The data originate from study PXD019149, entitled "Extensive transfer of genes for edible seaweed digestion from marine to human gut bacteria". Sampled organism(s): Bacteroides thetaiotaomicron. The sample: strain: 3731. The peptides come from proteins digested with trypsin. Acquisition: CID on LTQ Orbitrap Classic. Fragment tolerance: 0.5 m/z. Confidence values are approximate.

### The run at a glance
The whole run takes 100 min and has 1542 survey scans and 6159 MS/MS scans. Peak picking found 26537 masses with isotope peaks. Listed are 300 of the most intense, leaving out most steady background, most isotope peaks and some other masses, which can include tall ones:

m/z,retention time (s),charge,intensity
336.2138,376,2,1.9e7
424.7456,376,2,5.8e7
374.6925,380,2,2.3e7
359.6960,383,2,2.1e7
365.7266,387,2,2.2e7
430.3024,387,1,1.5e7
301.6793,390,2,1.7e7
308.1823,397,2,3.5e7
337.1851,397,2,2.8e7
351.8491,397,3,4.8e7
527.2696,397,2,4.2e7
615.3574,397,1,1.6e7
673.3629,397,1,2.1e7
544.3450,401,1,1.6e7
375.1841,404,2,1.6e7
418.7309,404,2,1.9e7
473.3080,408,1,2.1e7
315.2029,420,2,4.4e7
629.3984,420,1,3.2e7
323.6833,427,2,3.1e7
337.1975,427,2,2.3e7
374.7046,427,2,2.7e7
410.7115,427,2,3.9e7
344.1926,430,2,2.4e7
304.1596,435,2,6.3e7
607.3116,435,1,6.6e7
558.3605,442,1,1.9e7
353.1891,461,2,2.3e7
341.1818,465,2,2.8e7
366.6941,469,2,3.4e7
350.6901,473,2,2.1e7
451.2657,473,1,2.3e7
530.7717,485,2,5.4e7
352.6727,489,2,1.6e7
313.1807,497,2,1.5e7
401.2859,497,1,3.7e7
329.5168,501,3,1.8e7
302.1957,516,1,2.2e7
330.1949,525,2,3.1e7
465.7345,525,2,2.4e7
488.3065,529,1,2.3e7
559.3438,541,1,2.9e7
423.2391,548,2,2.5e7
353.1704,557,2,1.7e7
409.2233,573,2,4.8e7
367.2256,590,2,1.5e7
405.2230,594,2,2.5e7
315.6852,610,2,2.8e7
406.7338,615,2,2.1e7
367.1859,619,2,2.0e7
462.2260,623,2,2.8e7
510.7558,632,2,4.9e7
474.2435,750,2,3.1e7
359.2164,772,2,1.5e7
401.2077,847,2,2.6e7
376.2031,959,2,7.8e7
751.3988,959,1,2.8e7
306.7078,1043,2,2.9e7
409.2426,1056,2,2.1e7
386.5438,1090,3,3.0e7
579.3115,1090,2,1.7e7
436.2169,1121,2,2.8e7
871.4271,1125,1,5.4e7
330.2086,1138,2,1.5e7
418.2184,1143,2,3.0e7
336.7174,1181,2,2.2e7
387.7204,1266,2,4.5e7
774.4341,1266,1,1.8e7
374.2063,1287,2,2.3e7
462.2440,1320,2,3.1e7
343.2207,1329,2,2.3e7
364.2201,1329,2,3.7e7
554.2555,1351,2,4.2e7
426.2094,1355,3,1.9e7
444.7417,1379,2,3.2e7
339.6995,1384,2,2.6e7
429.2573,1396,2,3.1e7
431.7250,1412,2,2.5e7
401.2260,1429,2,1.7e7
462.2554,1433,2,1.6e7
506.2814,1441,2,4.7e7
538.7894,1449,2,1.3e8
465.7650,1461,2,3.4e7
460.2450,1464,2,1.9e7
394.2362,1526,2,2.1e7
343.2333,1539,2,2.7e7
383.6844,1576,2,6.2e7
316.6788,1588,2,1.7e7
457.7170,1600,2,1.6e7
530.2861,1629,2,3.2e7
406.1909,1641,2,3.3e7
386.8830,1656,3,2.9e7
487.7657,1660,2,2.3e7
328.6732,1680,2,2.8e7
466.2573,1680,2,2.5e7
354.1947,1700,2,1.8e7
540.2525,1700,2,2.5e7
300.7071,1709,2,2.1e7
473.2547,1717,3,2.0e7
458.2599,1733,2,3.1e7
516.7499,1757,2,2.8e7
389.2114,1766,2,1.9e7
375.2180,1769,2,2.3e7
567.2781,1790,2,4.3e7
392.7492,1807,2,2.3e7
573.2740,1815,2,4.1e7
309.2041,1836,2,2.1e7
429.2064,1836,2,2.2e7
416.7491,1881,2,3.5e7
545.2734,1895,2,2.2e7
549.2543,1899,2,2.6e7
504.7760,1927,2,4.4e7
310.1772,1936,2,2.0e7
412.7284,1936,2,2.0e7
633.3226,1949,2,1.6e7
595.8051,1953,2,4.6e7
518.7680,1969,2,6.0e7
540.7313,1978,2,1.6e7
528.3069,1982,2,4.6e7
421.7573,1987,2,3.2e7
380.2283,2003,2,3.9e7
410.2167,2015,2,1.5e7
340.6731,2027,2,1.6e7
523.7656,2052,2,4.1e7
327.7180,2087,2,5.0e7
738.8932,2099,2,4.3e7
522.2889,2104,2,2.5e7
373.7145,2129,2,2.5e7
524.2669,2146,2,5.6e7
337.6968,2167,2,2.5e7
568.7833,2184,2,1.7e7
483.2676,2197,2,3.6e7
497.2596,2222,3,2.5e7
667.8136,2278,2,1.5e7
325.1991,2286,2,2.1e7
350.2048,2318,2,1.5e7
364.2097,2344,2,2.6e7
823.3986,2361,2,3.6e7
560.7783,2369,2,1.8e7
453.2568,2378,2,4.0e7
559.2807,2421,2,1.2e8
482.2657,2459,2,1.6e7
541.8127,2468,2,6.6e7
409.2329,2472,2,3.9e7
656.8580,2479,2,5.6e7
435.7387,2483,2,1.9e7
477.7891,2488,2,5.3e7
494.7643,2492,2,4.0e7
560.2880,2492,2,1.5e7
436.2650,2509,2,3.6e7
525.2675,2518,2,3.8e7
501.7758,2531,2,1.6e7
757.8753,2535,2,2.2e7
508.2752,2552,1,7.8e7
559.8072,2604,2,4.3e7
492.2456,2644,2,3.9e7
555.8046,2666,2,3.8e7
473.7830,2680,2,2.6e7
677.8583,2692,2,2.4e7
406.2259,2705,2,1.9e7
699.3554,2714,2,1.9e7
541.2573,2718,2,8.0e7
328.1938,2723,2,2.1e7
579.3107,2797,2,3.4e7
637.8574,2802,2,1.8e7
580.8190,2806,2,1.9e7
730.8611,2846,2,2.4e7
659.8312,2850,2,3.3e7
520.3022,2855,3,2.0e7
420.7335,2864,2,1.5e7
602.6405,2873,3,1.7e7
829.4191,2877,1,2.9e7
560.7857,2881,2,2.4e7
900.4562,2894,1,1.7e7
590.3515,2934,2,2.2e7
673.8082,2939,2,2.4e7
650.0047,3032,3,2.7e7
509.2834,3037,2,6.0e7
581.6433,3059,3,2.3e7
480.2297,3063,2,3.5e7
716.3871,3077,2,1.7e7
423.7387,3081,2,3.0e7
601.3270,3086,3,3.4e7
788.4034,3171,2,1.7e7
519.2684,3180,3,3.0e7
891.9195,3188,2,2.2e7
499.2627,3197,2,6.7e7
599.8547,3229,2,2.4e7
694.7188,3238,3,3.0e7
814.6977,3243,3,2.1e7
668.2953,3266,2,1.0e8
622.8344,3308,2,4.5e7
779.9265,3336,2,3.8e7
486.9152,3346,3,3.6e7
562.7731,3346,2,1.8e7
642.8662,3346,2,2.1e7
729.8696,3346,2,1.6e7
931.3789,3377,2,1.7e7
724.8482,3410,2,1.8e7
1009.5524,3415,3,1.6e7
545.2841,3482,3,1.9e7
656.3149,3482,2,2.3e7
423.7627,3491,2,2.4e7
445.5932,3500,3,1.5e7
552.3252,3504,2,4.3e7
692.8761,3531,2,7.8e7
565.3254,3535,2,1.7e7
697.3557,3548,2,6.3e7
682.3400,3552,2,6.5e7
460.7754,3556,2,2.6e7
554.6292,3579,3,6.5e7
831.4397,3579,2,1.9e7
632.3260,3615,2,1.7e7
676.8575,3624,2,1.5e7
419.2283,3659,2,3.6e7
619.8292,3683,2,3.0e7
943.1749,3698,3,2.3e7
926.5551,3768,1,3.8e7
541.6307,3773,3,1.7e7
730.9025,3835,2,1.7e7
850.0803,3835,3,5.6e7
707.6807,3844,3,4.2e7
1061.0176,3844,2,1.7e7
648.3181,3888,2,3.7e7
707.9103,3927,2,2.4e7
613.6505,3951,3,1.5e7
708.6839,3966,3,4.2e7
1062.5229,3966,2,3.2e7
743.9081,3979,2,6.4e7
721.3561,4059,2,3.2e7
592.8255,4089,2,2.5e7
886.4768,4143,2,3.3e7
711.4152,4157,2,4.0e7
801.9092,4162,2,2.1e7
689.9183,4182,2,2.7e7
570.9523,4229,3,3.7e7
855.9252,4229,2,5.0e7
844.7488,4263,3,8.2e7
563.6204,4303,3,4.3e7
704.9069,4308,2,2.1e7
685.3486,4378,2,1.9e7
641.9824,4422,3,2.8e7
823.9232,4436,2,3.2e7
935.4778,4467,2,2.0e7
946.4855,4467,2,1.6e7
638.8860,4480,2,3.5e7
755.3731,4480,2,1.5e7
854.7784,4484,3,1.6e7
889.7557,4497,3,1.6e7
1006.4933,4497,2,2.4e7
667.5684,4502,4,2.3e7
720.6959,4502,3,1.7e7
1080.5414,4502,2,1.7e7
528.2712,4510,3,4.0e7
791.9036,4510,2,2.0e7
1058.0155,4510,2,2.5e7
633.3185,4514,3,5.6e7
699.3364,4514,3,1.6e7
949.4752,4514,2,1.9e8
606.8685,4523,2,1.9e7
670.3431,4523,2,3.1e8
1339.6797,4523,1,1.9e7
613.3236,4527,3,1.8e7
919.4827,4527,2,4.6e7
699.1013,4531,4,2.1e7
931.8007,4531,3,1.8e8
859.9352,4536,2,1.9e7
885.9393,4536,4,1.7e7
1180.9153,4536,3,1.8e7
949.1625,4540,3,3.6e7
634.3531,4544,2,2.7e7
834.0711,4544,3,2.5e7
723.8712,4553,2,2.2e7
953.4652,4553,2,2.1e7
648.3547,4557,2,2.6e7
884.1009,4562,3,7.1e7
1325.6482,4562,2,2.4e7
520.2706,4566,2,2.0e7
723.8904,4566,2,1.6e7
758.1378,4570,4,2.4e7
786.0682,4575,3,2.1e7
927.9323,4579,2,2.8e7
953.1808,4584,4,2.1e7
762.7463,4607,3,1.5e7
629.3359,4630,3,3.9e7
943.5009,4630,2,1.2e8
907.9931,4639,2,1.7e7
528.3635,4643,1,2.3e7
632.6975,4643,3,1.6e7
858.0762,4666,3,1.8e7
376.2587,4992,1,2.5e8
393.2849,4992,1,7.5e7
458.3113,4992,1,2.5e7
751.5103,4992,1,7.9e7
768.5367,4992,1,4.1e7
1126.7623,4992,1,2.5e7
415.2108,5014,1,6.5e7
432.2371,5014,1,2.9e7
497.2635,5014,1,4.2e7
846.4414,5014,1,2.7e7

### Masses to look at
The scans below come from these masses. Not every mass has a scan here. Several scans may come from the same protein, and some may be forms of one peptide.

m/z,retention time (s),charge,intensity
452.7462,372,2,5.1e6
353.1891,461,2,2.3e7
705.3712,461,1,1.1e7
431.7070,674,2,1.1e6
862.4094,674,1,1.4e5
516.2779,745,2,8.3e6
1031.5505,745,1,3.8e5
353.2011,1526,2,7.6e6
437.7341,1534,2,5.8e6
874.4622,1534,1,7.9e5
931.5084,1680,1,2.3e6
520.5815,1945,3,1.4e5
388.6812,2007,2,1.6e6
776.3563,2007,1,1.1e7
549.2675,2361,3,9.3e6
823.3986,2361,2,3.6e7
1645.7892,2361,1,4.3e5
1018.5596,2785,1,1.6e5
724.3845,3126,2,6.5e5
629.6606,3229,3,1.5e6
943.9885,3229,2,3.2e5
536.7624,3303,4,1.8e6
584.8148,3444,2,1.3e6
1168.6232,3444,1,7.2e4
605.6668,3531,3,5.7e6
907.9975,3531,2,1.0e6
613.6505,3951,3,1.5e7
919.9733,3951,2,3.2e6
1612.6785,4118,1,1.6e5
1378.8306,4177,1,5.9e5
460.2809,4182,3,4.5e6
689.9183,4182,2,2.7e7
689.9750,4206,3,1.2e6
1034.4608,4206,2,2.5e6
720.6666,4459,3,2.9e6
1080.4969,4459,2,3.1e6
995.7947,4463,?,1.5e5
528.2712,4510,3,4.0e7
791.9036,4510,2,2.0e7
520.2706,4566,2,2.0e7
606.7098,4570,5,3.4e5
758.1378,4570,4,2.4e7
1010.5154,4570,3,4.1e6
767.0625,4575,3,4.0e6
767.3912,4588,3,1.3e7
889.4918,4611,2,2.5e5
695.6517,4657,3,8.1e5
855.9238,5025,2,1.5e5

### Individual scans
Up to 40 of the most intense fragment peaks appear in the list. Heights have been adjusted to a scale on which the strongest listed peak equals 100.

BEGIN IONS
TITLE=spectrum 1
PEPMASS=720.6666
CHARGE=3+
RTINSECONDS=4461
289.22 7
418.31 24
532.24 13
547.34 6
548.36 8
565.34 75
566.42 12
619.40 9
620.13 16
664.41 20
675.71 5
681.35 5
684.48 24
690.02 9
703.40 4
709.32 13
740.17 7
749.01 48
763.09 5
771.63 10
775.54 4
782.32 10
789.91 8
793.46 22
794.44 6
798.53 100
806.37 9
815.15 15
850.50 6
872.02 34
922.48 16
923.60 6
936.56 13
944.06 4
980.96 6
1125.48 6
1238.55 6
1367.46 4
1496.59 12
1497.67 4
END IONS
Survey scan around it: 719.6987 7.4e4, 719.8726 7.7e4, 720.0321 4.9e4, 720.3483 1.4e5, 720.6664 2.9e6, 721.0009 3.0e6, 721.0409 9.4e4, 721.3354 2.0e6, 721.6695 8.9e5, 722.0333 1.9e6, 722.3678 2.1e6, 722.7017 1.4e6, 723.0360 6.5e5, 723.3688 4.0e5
Proposed peptide: LAEFASYNDNLEEVFENR (99%)
Peak annotations: 289.22 is y2; 418.31 is y3; 565.34 is y4; 664.41 is y5; 793.46 is y6; 922.48 is y7; 690.02 is y11^2; 771.63 is y12^2; 815.15 is y13^2; 850.50 is y14^2; 532.24 is b5; 619.40 is b6; 782.32 is b7; 1125.48 is b10; 1238.55 is b11; 620.13 is b11^2; 684.48 is b12^2; 1496.59 is b13; 749.01 is b13^2; 798.53 is b14^2; 872.02 is b15^2; 936.56 is b16^2; 547.34 is y4-H2O; 548.36 is y4-NH3; 775.54 is y6-H2O; 566.42 is y4 M+1; 794.44 is y6 M+1; 923.60 is y7 M+1; 1497.67 is b13 M+1

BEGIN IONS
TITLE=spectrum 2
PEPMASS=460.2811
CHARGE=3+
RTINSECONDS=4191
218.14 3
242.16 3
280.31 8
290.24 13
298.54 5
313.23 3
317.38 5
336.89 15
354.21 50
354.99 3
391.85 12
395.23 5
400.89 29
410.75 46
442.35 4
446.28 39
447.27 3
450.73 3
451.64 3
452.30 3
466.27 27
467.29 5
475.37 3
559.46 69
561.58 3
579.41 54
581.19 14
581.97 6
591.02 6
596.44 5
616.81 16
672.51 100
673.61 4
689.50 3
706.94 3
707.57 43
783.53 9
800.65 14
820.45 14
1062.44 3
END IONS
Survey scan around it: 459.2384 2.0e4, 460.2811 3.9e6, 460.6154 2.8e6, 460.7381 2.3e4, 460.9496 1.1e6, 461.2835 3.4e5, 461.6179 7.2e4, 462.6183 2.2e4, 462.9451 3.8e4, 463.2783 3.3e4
Proposed peptide: TPPVAIQLLEVAK (99%)
Peak annotations: 218.14 is y2; 317.38 is y3; 446.28 is y4; 559.46 is y5; 280.31 is y5^2; 672.51 is y6; 336.89 is y6^2; 800.65 is y7; 400.89 is y7^2; 591.02 is y11^2; 395.23 is b4; 466.27 is b5; 579.41 is b6; 290.24 is b6^2; 707.57 is b7; 354.21 is b7^2; 820.45 is b8; 410.75 is b8^2; 581.19 is b11^2; 616.81 is b12^2; 783.53 is y7-NH3; 391.85 is y7-H2O^2; 689.50 is b7-H2O; 447.27 is y4 M+1; 673.61 is y6 M+1

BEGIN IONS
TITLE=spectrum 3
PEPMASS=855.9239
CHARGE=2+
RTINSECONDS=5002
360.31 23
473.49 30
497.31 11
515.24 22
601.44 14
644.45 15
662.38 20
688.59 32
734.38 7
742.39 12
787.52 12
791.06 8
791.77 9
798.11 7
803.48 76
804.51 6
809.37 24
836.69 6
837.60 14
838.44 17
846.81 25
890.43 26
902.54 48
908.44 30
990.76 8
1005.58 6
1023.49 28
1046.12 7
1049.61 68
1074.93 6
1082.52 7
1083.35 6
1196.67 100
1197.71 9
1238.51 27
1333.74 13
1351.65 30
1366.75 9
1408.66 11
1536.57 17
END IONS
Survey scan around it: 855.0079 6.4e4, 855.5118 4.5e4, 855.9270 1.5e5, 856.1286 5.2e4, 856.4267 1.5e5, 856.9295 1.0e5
Proposed peptide: AGDTGIFFVDSQLGQR (99%)
Peak annotations: 360.31 is y3; 473.49 is y4; 601.44 is y5; 688.59 is y6; 803.48 is y7; 902.54 is y8; 1049.61 is y9; 1196.67 is y10; 1366.75 is y12; 734.38 is y13^2; 515.24 is b6; 662.38 is b7; 809.37 is b8; 908.44 is b9; 1023.49 is b10; 1238.51 is b12; 1351.65 is b13; 1408.66 is b14; 1536.57 is b15; 497.31 is b6-H2O; 644.45 is b7-H2O; 890.43 is b9-H2O; 1005.58 is b10-H2O; 1333.74 is b13-H2O; 1082.52 is a11; 846.81 is prec-H2O^2; 804.51 is y7 M+1; 1197.71 is y10 M+1

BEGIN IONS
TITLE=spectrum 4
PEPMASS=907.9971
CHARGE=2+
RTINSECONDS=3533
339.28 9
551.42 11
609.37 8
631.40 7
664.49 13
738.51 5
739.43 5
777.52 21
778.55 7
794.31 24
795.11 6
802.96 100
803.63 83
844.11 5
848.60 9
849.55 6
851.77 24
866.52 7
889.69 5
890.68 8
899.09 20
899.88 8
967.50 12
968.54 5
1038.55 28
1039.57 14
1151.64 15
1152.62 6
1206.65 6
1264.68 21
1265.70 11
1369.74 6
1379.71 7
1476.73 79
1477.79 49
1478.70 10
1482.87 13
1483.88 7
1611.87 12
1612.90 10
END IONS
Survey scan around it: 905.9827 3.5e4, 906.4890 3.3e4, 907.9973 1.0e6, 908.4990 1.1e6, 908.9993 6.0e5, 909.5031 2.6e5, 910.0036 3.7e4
Proposed peptide: LPKPDLIATQEYIEGK (99%)
Peak annotations: 609.37 is y5; 738.51 is y6; 866.52 is y7; 967.50 is y8; 1038.55 is y9; 1151.64 is y10; 1264.68 is y11; 1379.71 is y12; 1476.73 is y13; 802.96 is y14^2; 851.77 is y15^2; 339.28 is b3; 551.42 is b5; 664.49 is b6; 777.52 is b7; 848.60 is b8; 1206.65 is b11; 1369.74 is b12; 1482.87 is b13; 1611.87 is b14; 899.09 is prec-H2O^2; 778.55 is b7 M+1; 849.55 is b8 M+1; 968.54 is y8 M+1; 1039.57 is y9 M+1; 1152.62 is y10 M+1; 1265.70 is y11 M+1; 1477.79 is y13 M+1; 1483.88 is b13 M+1; 1612.90 is b14 M+1

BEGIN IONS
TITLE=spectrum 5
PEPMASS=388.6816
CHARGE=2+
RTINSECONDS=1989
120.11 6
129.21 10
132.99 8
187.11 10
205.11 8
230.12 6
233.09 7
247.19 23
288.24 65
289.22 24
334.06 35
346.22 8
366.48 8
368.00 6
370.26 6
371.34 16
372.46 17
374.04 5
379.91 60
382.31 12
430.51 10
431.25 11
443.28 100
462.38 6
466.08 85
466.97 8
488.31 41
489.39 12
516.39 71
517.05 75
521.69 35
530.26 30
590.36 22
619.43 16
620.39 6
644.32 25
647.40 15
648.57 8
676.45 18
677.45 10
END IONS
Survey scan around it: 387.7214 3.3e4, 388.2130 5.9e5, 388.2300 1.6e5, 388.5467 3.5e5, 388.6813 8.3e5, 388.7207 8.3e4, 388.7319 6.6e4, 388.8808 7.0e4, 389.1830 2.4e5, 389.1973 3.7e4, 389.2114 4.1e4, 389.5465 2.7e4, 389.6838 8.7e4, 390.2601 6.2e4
Proposed peptide: GEFPVNN (98%)
Peak annotations: 132.99 is y1; 247.19 is y2; 346.22 is y3; 443.28 is y4; 590.36 is y5; 187.11 is b2; 334.06 is b3; 431.25 is b4; 530.26 is b5; 644.32 is b6; 230.12 is y2-NH3; 379.91 is prec-H2O^2; 120.11 is immonium F

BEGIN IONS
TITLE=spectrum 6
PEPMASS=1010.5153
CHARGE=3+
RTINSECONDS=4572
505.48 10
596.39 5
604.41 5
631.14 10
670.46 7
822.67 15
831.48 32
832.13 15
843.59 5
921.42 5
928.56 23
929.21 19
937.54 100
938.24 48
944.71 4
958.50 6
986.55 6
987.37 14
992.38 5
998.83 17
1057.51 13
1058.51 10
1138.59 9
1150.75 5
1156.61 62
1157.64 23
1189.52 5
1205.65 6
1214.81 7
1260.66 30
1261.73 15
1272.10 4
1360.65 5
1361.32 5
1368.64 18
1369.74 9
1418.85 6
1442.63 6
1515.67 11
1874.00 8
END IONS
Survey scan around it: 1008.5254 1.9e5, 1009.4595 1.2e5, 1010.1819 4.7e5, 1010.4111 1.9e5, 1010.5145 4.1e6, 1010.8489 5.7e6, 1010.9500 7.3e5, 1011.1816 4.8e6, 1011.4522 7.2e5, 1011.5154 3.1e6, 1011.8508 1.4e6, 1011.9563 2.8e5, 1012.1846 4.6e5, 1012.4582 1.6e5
Proposed peptide: GGTATVDKIDVVPN(deam)GWGTPLEVFEHVYK (98%)
Peak annotations: 921.42 is y7; 1260.66 is y10; 631.14 is y10^2; 1418.85 is y12; 831.48 is y14^2; 1874.00 is y16; 937.54 is y16^2; 987.37 is y17^2; 1150.75 is y20^2; 1214.81 is y21^2; 1272.10 is y22^2; 843.59 is b9; 958.50 is b10; 1057.51 is b11; 1156.61 is b12; 1368.64 is b14; 1360.65 is b26^2; 1442.63 is b27^2; 822.67 is y14-H2O^2; 928.56 is y16-H2O^2; 1205.65 is y21-H2O^2; 1138.59 is b12-H2O; 1058.51 is b11 M+1; 1157.64 is b12 M+1; 1261.73 is y10 M+1; 1369.74 is b14 M+1

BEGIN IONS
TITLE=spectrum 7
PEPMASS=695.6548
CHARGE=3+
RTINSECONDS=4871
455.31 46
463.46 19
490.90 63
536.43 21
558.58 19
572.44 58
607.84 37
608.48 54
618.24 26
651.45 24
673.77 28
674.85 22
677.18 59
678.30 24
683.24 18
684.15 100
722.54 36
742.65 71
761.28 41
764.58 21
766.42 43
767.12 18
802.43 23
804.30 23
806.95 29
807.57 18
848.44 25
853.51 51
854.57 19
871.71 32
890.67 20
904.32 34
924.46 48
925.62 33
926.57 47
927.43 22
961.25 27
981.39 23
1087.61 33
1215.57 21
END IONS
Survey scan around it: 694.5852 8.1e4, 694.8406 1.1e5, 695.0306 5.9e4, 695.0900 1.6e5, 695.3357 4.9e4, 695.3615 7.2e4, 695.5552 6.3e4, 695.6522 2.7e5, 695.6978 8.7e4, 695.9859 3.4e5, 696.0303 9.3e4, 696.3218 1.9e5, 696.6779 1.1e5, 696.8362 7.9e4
Proposed peptide: QSQEEMGHAYAMADYIIK (90%)
Peak annotations: 536.43 is y4; 651.45 is y5; 722.54 is y6; 853.51 is y7; 924.46 is y8; 1087.61 is y9; 677.18 is y12^2; 742.65 is y13^2; 806.95 is y14^2; 871.71 is y15^2; 981.39 is b9-NH3; 490.90 is b9-H2O^2; 572.44 is b10-H2O^2; 1215.57 is b11-NH3; 607.84 is b11-H2O^2; 766.42 is b14-H2O^2; 854.57 is y7 M+1; 925.62 is y8 M+1

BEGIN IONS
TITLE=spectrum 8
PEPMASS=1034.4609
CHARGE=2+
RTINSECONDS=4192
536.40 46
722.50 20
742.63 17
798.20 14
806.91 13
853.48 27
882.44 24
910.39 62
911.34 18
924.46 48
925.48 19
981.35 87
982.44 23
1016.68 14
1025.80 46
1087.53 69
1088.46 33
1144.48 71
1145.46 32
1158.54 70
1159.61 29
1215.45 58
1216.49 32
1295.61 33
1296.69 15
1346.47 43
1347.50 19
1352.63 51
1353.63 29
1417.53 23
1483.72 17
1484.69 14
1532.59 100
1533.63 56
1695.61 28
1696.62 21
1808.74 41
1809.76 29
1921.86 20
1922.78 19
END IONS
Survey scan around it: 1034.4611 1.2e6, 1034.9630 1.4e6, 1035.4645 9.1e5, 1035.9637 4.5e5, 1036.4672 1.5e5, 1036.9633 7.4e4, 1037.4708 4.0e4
Against scan 7, this peptide measures about 17.04 Da lighter. The peaks in common include that scan's y4, y6, y7, y8, y9, y13^2 and y14^2.
Proposed peptide: (pyro)-QSQEEMGHAYAMADYIIK (99%)
Peak annotations: 536.40 is y4; 722.50 is y6; 853.48 is y7; 924.46 is y8; 1087.53 is y9; 1158.54 is y10; 1295.61 is y11; 1352.63 is y12; 1483.72 is y13; 742.63 is y13^2; 806.91 is y14^2; 910.39 is b8; 981.35 is b9; 1144.48 is b10; 1215.45 is b11; 1346.47 is b12; 1417.53 is b13; 1532.59 is b14; 1695.61 is b15; 1808.74 is b16; 1921.86 is b17; 882.44 is a8; 1025.80 is prec-H2O^2; 911.34 is b8 M+1; 925.48 is y8 M+1; 982.44 is b9 M+1; 1088.46 is y9 M+1; 1145.46 is b10 M+1; 1159.61 is y10 M+1; 1216.49 is b11 M+1; 1296.69 is y11 M+1; 1347.50 is b12 M+1; 1353.63 is y12 M+1; 1484.69 is y13 M+1; 1533.63 is b14 M+1; 1696.62 is b15 M+1; 1809.76 is b16 M+1; 1922.78 is b17 M+1

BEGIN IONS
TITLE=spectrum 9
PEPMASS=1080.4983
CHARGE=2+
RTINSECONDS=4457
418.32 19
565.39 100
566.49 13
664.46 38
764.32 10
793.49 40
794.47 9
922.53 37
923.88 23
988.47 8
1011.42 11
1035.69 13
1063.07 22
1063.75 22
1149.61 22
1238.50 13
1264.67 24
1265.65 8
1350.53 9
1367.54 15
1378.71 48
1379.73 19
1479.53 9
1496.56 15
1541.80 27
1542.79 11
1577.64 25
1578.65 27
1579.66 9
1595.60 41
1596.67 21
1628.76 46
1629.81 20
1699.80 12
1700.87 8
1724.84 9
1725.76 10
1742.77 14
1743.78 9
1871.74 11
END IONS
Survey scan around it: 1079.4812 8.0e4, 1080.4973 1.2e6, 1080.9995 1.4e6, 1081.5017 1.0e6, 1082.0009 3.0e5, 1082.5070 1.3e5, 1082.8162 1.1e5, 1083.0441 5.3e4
The same neutral mass as scan 1, at another charge and at about the same time. Recurring here: that scan's b11, y3, y4, y5, y6 and y7.
Proposed peptide: LAEFASYNDNLEEVFENR (99%)
Peak annotations: 418.32 is y3; 565.39 is y4; 664.46 is y5; 793.49 is y6; 922.53 is y7; 1035.69 is y8; 1149.61 is y9; 1264.67 is y10; 1378.71 is y11; 1541.80 is y12; 1628.76 is y13; 1699.80 is y14; 923.88 is y15^2; 988.47 is y16^2; 1011.42 is b9; 1238.50 is b11; 1742.77 is b15; 764.32 is b7-H2O; 1724.84 is b15-H2O; 566.49 is y4 M+1; 794.47 is y6 M+1; 1265.65 is y10 M+1; 1379.73 is y11 M+1; 1542.79 is y12 M+1; 1629.81 is y13 M+1; 1700.87 is y14 M+1; 1725.76 is b15-H2O M+1; 1743.78 is b15 M+1

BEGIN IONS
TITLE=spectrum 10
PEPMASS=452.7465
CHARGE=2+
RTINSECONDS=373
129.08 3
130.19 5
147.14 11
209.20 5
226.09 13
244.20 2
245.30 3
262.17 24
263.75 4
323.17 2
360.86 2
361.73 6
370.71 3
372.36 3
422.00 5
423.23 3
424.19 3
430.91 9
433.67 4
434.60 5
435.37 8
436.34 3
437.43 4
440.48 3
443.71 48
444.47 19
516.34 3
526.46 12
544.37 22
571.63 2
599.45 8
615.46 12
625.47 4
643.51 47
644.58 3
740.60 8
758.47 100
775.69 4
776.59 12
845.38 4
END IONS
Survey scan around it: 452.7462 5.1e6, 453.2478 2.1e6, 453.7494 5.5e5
Proposed peptide: RGGTATVDK (99%)
Peak annotations: 147.14 is y1; 262.17 is y2; 372.36 is b4; 544.37 is b6; 643.51 is b7; 758.47 is b8; 130.19 is y1-NH3; 244.20 is y2-H2O; 526.46 is b6-H2O; 625.47 is b7-H2O; 615.46 is a7; 443.71 is prec-H2O^2; 644.58 is b7 M+1

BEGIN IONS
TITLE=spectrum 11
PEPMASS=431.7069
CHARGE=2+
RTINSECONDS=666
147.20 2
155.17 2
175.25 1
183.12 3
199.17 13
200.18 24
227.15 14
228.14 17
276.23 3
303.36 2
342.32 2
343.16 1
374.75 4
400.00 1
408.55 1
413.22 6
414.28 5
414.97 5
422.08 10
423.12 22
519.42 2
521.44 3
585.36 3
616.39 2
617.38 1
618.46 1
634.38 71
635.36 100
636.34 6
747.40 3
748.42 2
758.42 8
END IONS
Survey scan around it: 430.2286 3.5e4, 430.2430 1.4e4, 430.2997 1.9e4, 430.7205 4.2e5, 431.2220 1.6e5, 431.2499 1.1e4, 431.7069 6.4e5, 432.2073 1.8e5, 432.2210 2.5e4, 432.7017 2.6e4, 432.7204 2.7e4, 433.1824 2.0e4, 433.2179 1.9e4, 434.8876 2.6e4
Proposed peptide: NINENMK (99%)
Peak annotations: 147.20 is y1; 521.44 is y4; 635.36 is y5; 374.75 is y6^2; 228.14 is b2; 585.36 is b5; 200.18 is a2; 636.34 is y5 M+1

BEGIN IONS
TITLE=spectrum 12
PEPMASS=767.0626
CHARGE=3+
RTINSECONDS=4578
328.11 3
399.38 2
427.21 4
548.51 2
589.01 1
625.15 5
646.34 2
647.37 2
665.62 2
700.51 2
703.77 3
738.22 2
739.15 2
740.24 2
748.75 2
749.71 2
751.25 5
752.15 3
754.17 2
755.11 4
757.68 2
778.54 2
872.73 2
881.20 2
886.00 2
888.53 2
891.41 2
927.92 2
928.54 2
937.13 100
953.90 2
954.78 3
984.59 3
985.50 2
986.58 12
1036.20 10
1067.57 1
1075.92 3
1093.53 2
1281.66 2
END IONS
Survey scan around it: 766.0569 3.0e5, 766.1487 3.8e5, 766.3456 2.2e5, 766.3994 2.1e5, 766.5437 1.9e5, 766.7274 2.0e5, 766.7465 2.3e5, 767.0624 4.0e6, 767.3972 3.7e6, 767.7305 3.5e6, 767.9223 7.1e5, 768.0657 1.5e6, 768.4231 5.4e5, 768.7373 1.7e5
Proposed peptide: IDVVPNGWGTPLEVFEHVYK (90%)
Peak annotations: 937.13 is y16^2; 1036.20 is y18^2; 328.11 is b3; 427.21 is b4; 881.20 is b8; 986.58 is y17^2 or b18-H2O^2

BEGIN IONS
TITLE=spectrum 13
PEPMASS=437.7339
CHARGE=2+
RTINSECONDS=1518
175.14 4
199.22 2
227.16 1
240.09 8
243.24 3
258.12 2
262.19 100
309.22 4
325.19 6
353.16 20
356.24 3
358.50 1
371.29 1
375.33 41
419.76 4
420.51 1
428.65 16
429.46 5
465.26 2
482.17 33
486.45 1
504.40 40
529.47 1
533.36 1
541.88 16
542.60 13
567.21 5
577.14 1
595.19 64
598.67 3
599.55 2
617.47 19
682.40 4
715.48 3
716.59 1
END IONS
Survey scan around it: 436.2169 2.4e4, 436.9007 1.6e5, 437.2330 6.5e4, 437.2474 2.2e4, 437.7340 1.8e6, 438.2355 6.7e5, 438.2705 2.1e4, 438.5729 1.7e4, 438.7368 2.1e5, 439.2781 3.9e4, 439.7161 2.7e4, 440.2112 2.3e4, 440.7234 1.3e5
Proposed peptide: EQIEISR (99%)
Peak annotations: 175.14 is y1; 262.19 is y2; 375.33 is y3; 504.40 is y4; 617.47 is y5; 309.22 is y5^2; 258.12 is b2; 371.29 is b3; 240.09 is b2-H2O; 353.16 is b3-H2O; 682.40 is b6-H2O; 428.65 is prec-H2O^2

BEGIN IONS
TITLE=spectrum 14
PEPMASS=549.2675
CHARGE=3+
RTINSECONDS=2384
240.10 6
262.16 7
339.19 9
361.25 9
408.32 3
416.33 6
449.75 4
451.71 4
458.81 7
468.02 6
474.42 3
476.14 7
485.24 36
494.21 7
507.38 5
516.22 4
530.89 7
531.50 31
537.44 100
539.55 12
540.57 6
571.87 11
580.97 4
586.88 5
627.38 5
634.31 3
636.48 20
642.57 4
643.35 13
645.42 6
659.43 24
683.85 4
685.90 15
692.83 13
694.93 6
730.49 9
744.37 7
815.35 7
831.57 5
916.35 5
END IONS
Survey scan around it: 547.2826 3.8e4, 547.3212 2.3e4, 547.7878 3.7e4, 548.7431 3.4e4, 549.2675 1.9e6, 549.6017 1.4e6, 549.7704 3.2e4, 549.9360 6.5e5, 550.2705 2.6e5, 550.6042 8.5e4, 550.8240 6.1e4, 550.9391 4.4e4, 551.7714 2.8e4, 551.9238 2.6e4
Proposed peptide: EQVEEEATAQGIVDK (99%)
Peak annotations: 262.16 is y2; 361.25 is y3; 474.42 is y4; 531.50 is y5; 659.43 is y6; 730.49 is y7; 831.57 is y8; 416.33 is y8^2; 451.71 is y9^2; 516.22 is y10^2; 580.97 is y11^2; 645.42 is y12^2; 694.93 is y13^2; 744.37 is b6; 815.35 is b7; 916.35 is b8; 458.81 is b8^2; 494.21 is b9^2; 586.88 is b11^2; 643.35 is b12^2; 692.83 is b13^2; 571.87 is y11-H2O^2; 636.48 is y12-H2O^2; 685.90 is y13-H2O^2; 240.10 is b2-H2O; 339.19 is b3-H2O; 449.75 is b8-H2O^2; 485.24 is b9-H2O^2; 634.31 is b12-H2O^2; 683.85 is b13-H2O^2

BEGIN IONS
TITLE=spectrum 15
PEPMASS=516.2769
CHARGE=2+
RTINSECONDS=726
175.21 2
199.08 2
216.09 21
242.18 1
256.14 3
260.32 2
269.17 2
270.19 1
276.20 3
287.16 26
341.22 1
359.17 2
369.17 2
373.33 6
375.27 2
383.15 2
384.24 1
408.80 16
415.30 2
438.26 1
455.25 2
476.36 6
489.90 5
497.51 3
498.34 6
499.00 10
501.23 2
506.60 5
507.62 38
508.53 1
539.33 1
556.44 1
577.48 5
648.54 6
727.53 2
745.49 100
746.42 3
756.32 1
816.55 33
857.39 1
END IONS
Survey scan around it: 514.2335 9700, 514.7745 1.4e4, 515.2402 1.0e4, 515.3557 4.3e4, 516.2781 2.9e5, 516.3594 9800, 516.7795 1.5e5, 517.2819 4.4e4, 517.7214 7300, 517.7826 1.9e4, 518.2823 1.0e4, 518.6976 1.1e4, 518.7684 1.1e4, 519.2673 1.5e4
Proposed peptide: TNAPATTVTR (99%)
Peak annotations: 175.21 is y1; 276.20 is y2; 375.27 is y3; 476.36 is y4; 577.48 is y5; 648.54 is y6; 745.49 is y7; 373.33 is y7^2; 816.55 is y8; 408.80 is y8^2; 216.09 is b2; 287.16 is b3; 455.25 is b5; 269.17 is b3-H2O; 507.62 is prec-H2O^2; 746.42 is y7 M+1

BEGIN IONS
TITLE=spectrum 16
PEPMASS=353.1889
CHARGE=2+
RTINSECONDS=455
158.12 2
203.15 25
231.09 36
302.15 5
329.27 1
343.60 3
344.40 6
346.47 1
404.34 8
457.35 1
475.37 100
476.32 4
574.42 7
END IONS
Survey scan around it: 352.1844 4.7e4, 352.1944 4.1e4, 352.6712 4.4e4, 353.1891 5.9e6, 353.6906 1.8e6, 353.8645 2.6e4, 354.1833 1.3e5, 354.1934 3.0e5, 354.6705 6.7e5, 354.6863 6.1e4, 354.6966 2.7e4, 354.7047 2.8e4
Proposed peptide: MVAGTAR (98%)
Peak annotations: 404.34 is y4; 475.37 is y5; 574.42 is y6; 231.09 is b2; 302.15 is b3; 158.12 is y1-NH3; 329.27 is y3-H2O; 457.35 is y5-H2O; 344.40 is prec-H2O^2; 476.32 is y5 M+1

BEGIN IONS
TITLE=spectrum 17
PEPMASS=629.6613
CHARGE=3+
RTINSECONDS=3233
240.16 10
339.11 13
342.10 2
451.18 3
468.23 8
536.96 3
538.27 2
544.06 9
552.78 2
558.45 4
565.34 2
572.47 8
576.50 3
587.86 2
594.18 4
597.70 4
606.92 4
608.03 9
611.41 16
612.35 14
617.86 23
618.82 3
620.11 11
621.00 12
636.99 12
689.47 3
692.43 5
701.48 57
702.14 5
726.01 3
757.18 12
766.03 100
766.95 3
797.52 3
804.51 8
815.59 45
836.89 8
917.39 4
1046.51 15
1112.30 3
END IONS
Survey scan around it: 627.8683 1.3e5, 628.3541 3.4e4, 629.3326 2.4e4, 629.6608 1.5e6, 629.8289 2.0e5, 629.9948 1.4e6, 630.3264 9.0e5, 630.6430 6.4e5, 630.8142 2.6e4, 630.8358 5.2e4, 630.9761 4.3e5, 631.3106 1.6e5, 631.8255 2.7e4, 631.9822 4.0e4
Relative to scan 14, this peptide measures about 241.18 Da heavier. Moved by the same mass, divided by the ion's charge: that scan's y8^2 to 536.96 (y10^2 here), y9^2 to 572.47 (y11^2 here), y10^2 to 636.99 (y12^2 here), y11^2 to 701.48 (y13^2 here), y12^2 to 766.03 (y14^2 here).
Proposed peptide: EQVEEEATAQGIVDKIK (90%)
Peak annotations: 536.96 is y10^2; 572.47 is y11^2; 636.99 is y12^2; 701.48 is y13^2; 766.03 is y14^2; 815.59 is y15^2; 544.06 is y15^3; 558.45 is b10^2; 692.43 is y13-H2O^2; 757.18 is y14-H2O^2; 240.16 is b2-H2O; 339.11 is b3-H2O

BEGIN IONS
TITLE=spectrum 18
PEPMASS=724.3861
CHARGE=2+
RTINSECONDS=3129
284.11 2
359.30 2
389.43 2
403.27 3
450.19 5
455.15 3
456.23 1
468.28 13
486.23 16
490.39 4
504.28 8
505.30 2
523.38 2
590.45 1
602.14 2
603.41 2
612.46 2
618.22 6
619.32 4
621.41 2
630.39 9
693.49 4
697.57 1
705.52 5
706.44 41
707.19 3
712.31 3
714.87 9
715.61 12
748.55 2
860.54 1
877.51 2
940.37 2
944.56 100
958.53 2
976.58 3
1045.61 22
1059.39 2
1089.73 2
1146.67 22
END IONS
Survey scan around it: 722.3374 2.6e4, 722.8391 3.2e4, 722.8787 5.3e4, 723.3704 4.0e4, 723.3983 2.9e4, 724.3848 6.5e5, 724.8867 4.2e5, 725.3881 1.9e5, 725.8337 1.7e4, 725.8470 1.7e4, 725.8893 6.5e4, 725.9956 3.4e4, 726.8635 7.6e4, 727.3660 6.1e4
Proposed peptide: STITTPDELTTLR (99%)
Peak annotations: 389.43 is y3; 490.39 is y4; 603.41 is y5; 944.56 is y8; 1045.61 is y9; 1146.67 is y10; 630.39 is y11^2; 403.27 is b4; 504.28 is b5; 958.53 is b9; 284.11 is b3-H2O; 486.23 is b5-H2O; 715.61 is prec-H2O^2; 505.30 is b5 M+1

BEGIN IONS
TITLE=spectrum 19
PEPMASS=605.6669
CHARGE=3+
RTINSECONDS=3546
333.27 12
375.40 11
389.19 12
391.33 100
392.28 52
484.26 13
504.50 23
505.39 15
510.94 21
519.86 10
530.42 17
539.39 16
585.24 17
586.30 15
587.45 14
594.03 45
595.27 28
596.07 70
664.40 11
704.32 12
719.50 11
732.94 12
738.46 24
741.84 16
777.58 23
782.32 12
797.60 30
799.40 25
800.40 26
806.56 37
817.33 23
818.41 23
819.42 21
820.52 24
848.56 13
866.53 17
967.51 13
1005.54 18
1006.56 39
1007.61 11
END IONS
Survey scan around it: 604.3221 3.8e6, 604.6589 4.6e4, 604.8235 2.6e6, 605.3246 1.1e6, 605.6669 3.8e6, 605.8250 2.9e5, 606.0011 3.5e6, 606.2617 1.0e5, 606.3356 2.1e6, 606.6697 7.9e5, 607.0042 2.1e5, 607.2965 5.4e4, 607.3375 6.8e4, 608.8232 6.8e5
Same neutral mass as scan 4, in a different charge state and at about the same time. Recurring here: scan 4's b6, b7, b8, y6, y7 and y8.
Proposed peptide: LPKPDLIATQEYIEGK (90%)
Peak annotations: 333.27 is y3; 738.46 is y6; 866.53 is y7; 967.51 is y8; 484.26 is y8^2; 519.86 is y9^2; 664.40 is b6; 777.58 is b7; 848.56 is b8; 539.39 is b10^2; 741.84 is b13^2; 806.56 is b14^2; 797.60 is b14-H2O^2

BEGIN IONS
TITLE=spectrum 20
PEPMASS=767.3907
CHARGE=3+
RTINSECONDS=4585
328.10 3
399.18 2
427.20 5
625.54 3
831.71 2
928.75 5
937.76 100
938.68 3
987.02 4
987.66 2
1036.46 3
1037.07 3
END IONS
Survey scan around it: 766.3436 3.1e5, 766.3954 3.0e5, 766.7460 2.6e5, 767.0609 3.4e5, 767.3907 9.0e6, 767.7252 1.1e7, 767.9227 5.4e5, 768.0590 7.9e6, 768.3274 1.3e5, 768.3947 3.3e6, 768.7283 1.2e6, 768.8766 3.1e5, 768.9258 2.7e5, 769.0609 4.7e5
Proposed peptide: IDVVPN(deam)GWGTPLEVFEHVYK (40%)
Peak annotations: 937.76 is y16^2; 1036.46 is y18^2; 328.10 is b3; 427.20 is b4; 399.18 is a4

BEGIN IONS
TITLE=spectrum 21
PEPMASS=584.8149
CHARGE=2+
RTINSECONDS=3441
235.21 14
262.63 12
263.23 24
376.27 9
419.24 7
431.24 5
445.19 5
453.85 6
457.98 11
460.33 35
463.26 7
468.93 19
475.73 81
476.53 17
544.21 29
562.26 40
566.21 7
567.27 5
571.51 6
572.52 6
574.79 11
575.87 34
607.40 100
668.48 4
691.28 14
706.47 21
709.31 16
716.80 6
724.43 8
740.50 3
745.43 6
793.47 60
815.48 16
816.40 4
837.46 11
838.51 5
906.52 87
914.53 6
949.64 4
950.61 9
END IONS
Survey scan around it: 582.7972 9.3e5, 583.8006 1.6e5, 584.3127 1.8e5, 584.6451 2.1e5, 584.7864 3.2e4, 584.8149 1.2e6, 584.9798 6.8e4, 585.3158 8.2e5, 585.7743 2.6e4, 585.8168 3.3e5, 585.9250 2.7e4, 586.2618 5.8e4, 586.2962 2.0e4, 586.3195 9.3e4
Proposed peptide: VYLSVFPSEK (99%)
Peak annotations: 460.33 is y4; 607.40 is y5; 706.47 is y6; 793.47 is y7; 906.52 is y8; 453.85 is y8^2; 263.23 is b2; 376.27 is b3; 463.26 is b4; 562.26 is b5; 709.31 is b6; 235.21 is a2; 575.87 is prec-H2O^2

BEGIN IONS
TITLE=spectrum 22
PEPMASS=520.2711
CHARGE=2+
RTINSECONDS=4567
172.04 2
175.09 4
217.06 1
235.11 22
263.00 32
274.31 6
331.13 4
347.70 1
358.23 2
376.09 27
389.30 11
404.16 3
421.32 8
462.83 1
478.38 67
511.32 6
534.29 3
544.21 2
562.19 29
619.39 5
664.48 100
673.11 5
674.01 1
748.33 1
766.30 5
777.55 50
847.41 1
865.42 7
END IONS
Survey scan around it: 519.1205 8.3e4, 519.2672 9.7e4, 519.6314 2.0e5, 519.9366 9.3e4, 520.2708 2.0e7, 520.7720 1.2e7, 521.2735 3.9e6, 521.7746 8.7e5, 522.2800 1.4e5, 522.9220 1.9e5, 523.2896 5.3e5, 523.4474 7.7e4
Proposed peptide: DFLWGFVR (99%)
Peak annotations: 175.09 is y1; 274.31 is y2; 421.32 is y3; 478.38 is y4; 664.48 is y5; 777.55 is y6; 389.30 is y6^2; 263.00 is b2; 376.09 is b3; 562.19 is b4; 619.39 is b5; 766.30 is b6; 865.42 is b7; 404.16 is y3-NH3; 358.23 is b3-H2O; 544.21 is b4-H2O; 748.33 is b6-H2O; 847.41 is b7-H2O; 235.11 is a2; 534.29 is a4; 511.32 is prec-H2O^2

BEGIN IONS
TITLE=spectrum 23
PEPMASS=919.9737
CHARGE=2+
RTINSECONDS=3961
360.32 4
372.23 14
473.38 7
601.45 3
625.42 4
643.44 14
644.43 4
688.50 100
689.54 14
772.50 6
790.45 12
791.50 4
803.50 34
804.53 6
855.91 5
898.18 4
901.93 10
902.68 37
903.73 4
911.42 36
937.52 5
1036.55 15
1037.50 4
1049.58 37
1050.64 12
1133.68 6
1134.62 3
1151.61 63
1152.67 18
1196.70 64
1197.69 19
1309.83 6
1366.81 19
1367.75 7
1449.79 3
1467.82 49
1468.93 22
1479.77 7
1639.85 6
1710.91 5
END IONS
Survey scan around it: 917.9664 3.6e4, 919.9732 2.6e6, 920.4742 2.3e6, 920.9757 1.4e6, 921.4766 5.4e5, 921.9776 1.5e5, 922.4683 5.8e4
Compared with scan 3, the neutral mass is about 128.10 Da heavier. Recurring here: scan 3's y3, y5, y6, y7, y8, y9, y10 and y12. Shifted by that mass: scan 3's b6 to 643.44 (b7 here), b7 to 790.45 (b8 here), b8 to 937.52 (b9 here), b9 to 1036.55 (b10 here), b10 to 1151.61 (b11 here).
Proposed peptide: KAGDTGIFFVDSQLGQR (99%)
Peak annotations: 360.32 is y3; 601.45 is y5; 688.50 is y6; 803.50 is y7; 902.68 is y8; 1049.58 is y9; 1196.70 is y10; 1309.83 is y11; 1366.81 is y12; 1467.82 is y13; 1639.85 is y15; 1710.91 is y16; 855.91 is y16^2; 372.23 is b4; 643.44 is b7; 790.45 is b8; 937.52 is b9; 1036.55 is b10; 1151.61 is b11; 1479.77 is b14; 1449.79 is y13-H2O; 625.42 is b7-H2O; 772.50 is b8-H2O; 1133.68 is b11-H2O; 911.42 is prec-H2O^2; 644.43 is b7 M+1; 689.54 is y6 M+1; 791.50 is b8 M+1; 804.53 is y7 M+1; 903.73 is y8 M+1; 1037.50 is b10 M+1; 1050.64 is y9 M+1; 1152.67 is b11 M+1; 1197.69 is y10 M+1; 1367.75 is y12 M+1; 1468.93 is y13 M+1

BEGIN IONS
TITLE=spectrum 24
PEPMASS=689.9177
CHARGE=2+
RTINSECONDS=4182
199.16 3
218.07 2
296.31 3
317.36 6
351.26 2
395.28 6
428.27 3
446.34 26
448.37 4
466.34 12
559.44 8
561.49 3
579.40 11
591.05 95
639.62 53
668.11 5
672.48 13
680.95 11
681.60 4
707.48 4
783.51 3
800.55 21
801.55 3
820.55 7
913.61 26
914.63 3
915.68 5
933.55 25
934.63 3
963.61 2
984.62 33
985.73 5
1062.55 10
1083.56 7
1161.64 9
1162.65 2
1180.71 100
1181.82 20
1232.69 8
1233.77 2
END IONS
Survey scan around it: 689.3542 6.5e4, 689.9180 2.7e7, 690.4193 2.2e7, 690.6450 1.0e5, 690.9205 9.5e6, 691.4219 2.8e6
The same neutral mass as scan 2, at another charge and at about the same time. Shared peaks include scan 2's b8, y2, y3, y4, y5, y6, y7 and y11^2.
Proposed peptide: TPPVAIQLLEVAK (99%)
Peak annotations: 218.07 is y2; 317.36 is y3; 446.34 is y4; 559.44 is y5; 672.48 is y6; 800.55 is y7; 913.61 is y8; 984.62 is y9; 1180.71 is y11; 591.05 is y11^2; 639.62 is y12^2; 199.16 is b2; 296.31 is b3; 395.28 is b4; 466.34 is b5; 579.40 is b6; 707.48 is b7; 820.55 is b8; 933.55 is b9; 1062.55 is b10; 1161.64 is b11; 1232.69 is b12; 428.27 is y4-H2O; 783.51 is y7-NH3; 561.49 is b6-H2O; 915.68 is b9-H2O; 680.95 is prec-H2O^2; 801.55 is y7 M+1; 914.63 is y8 M+1; 934.63 is b9 M+1; 985.73 is y9 M+1; 1162.65 is b11 M+1; 1181.82 is y11 M+1; 1233.77 is b12 M+1

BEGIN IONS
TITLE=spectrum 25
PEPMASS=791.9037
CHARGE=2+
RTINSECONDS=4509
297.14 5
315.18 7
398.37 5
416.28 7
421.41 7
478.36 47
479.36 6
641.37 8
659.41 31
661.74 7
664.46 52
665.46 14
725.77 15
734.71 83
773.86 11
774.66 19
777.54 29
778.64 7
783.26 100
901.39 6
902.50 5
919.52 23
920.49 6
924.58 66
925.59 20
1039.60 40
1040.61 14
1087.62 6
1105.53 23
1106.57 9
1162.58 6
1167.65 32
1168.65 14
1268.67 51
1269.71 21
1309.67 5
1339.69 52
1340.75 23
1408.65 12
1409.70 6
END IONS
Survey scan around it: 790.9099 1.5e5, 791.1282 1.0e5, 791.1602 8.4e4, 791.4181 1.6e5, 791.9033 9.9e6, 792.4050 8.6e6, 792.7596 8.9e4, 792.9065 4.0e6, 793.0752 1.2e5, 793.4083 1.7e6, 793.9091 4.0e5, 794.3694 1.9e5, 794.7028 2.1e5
Against scan 22, the neutral mass is about 543.27 Da heavier. The peaks in common include scan 22's y3, y4, y5 and y6. Moved by the same mass: scan 22's b3 to 919.52 (b8 here), b4 to 1105.53 (b9 here), b5 to 1162.58 (b10 here), b6 to 1309.67 (b11 here), b7 to 1408.65 (b12 here).
Proposed peptide: DKATQDFLWGFVR (99%)
Peak annotations: 421.41 is y3; 478.36 is y4; 664.46 is y5; 777.54 is y6; 924.58 is y7; 1039.60 is y8; 1167.65 is y9; 1268.67 is y10; 1339.69 is y11; 734.71 is y12^2; 315.18 is b3; 416.28 is b4; 659.41 is b6; 919.52 is b8; 1105.53 is b9; 1162.58 is b10; 1309.67 is b11; 1408.65 is b12; 297.14 is b3-H2O; 398.37 is b4-H2O; 641.37 is b6-H2O; 901.39 is b8-H2O; 1087.62 is b9-H2O; 783.26 is prec-H2O^2; 479.36 is y4 M+1; 665.46 is y5 M+1; 778.64 is y6 M+1; 920.49 is b8 M+1; 925.59 is y7 M+1; 1040.61 is y8 M+1; 1106.57 is b9 M+1; 1168.65 is y9 M+1; 1269.71 is y10 M+1; 1340.75 is y11 M+1; 1409.70 is b12 M+1

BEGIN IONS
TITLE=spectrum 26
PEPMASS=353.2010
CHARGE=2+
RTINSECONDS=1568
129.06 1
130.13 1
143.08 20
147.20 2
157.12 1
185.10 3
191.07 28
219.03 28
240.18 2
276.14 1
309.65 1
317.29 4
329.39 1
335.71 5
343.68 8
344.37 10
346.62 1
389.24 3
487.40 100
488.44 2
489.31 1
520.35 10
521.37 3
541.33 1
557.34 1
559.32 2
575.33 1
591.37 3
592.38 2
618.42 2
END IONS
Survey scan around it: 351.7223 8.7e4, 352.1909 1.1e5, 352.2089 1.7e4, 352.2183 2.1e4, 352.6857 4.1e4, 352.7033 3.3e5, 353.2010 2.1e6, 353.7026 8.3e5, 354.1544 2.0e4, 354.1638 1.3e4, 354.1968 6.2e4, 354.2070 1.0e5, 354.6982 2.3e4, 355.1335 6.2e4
Proposed peptide: SMGIAVK (98%)
Peak annotations: 147.20 is y1; 317.29 is y3; 487.40 is y5; 618.42 is y6; 219.03 is b2; 389.24 is b4; 559.32 is b6; 191.07 is a2; 344.37 is prec-H2O^2; 488.44 is y5 M+1

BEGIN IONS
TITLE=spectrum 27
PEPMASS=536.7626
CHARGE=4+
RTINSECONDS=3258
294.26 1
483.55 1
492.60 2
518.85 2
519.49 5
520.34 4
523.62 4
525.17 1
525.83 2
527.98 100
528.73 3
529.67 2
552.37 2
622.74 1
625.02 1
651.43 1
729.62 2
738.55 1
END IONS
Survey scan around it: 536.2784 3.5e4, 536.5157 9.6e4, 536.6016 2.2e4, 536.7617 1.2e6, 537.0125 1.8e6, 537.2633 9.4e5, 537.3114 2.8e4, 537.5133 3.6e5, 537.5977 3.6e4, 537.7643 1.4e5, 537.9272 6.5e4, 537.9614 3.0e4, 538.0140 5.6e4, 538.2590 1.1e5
Proposed peptide: no reliable match

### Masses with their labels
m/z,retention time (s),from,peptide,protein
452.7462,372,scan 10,RGGTATVDK,Ferritin (A0A943DPC8)
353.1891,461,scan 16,MVAGTAR,rplK
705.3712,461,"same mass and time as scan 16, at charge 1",MVAGTAR,rplK
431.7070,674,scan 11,NINENMK,rbfA
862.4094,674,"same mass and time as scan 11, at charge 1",NINENMK,rbfA
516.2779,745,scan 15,TNAPATTVTR,DNA-directed RNA polymerase subunit omega (A0A0P0EZG0)
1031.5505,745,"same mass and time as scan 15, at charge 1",TNAPATTVTR,DNA-directed RNA polymerase subunit omega (A0A0P0EZG0)
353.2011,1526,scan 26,SMGIAVK,rplK
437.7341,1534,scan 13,EQIEISR,DNA-directed RNA polymerase subunit omega (A0A0P0EZG0)
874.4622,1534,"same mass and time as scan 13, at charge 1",EQIEISR,DNA-directed RNA polymerase subunit omega (A0A0P0EZG0)
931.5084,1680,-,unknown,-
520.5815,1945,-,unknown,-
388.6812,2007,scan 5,GEFPVNN,rplK
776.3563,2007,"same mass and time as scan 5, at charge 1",GEFPVNN,rplK
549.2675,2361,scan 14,EQVEEEATAQGIVDK,Ferritin (A0A943DPC8)
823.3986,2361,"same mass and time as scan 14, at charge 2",EQVEEEATAQGIVDK,Ferritin (A0A943DPC8)
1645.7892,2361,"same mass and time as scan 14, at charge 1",EQVEEEATAQGIVDK,Ferritin (A0A943DPC8)
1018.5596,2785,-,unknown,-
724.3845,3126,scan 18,STITTPDELTTLR,Uncharacterized protein (A0AAW4Z0M6)
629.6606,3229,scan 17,EQVEEEATAQGIVDKIK,Ferritin (A0A943DPC8)
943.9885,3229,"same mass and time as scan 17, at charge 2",EQVEEEATAQGIVDKIK,Ferritin (A0A943DPC8)
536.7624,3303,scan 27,unknown,-
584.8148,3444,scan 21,VYLSVFPSEK,rbfA
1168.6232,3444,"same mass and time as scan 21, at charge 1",VYLSVFPSEK,rbfA
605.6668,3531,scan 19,LPKPDLIATQEYIEGK,DNA-directed RNA polymerase subunit omega (A0A0P0EZG0)
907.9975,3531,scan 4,LPKPDLIATQEYIEGK,DNA-directed RNA polymerase subunit omega (A0A0P0EZG0)
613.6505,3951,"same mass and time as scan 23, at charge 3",KAGDTGIFFVDSQLGQR,Ferritin (A0A943DPC8)
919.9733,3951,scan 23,KAGDTGIFFVDSQLGQR,Ferritin (A0A943DPC8)
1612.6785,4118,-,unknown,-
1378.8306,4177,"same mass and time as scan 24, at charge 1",TPPVAIQLLEVAK,rplK
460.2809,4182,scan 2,TPPVAIQLLEVAK,rplK
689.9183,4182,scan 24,TPPVAIQLLEVAK,rplK
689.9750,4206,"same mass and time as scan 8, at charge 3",(pyro)-QSQEEMGHAYAMADYIIK,Ferritin (A0A943DPC8)
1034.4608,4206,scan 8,(pyro)-QSQEEMGHAYAMADYIIK,Ferritin (A0A943DPC8)
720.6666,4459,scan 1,LAEFASYNDNLEEVFENR,DNA-directed RNA polymerase subunit omega (A0A0P0EZG0)
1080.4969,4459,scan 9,LAEFASYNDNLEEVFENR,DNA-directed RNA polymerase subunit omega (A0A0P0EZG0)
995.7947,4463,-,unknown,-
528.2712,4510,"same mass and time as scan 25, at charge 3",DKATQDFLWGFVR,Ferritin (A0A943DPC8)
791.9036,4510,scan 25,DKATQDFLWGFVR,Ferritin (A0A943DPC8)
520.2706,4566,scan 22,DFLWGFVR,Ferritin (A0A943DPC8)
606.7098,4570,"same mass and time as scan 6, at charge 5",GGTATVDKIDVVPN(deam)GWGTPLEVFEHVYK,Ferritin (A0A943DPC8)
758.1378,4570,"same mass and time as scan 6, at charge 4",GGTATVDKIDVVPN(deam)GWGTPLEVFEHVYK,Ferritin (A0A943DPC8)
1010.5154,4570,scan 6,GGTATVDKIDVVPN(deam)GWGTPLEVFEHVYK,Ferritin (A0A943DPC8)
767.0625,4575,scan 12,IDVVPNGWGTPLEVFEHVYK,Ferritin (A0A943DPC8)
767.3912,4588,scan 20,IDVVPN(deam)GWGTPLEVFEHVYK (only a guess),"Ferritin (A0A943DPC8), if the peptide is right"
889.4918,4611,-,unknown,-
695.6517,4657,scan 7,QSQEEMGHAYAMADYIIK,Ferritin (A0A943DPC8)
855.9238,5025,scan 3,AGDTGIFFVDSQLGQR,Ferritin (A0A943DPC8)

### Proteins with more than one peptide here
- Scans 1, 4, 9, 13, 15 and 19: 4 peptides of DNA-directed RNA polymerase subunit omega (BatF92_24970, A0A0P0EZG0). These scans cover residues 6-15, 53-77 and 82-97 of its 111 residues.
- Scans 2, 5, 16, 24 and 26: 4 peptides of Large ribosomal subunit protein uL11 (rplK, Q8A465). These scans cover residues 72-84 and 127-147 of its 147 residues.
- Scans 3, 6, 7, 8, 10, 12, 14, 17, 22, 23 and 25: 10 peptides of Ferritin (KHY35_08085, A0A943DPC8). These scans cover residues 46-92 and 113-159 of its 159 residues. Scan 20 may belong here too.
- Scans 11 and 21: 2 peptides of Ribosome-binding factor A (rbfA, A0AB38UAG2). These scans cover residues 49-58 and 65-71 of its 110 residues.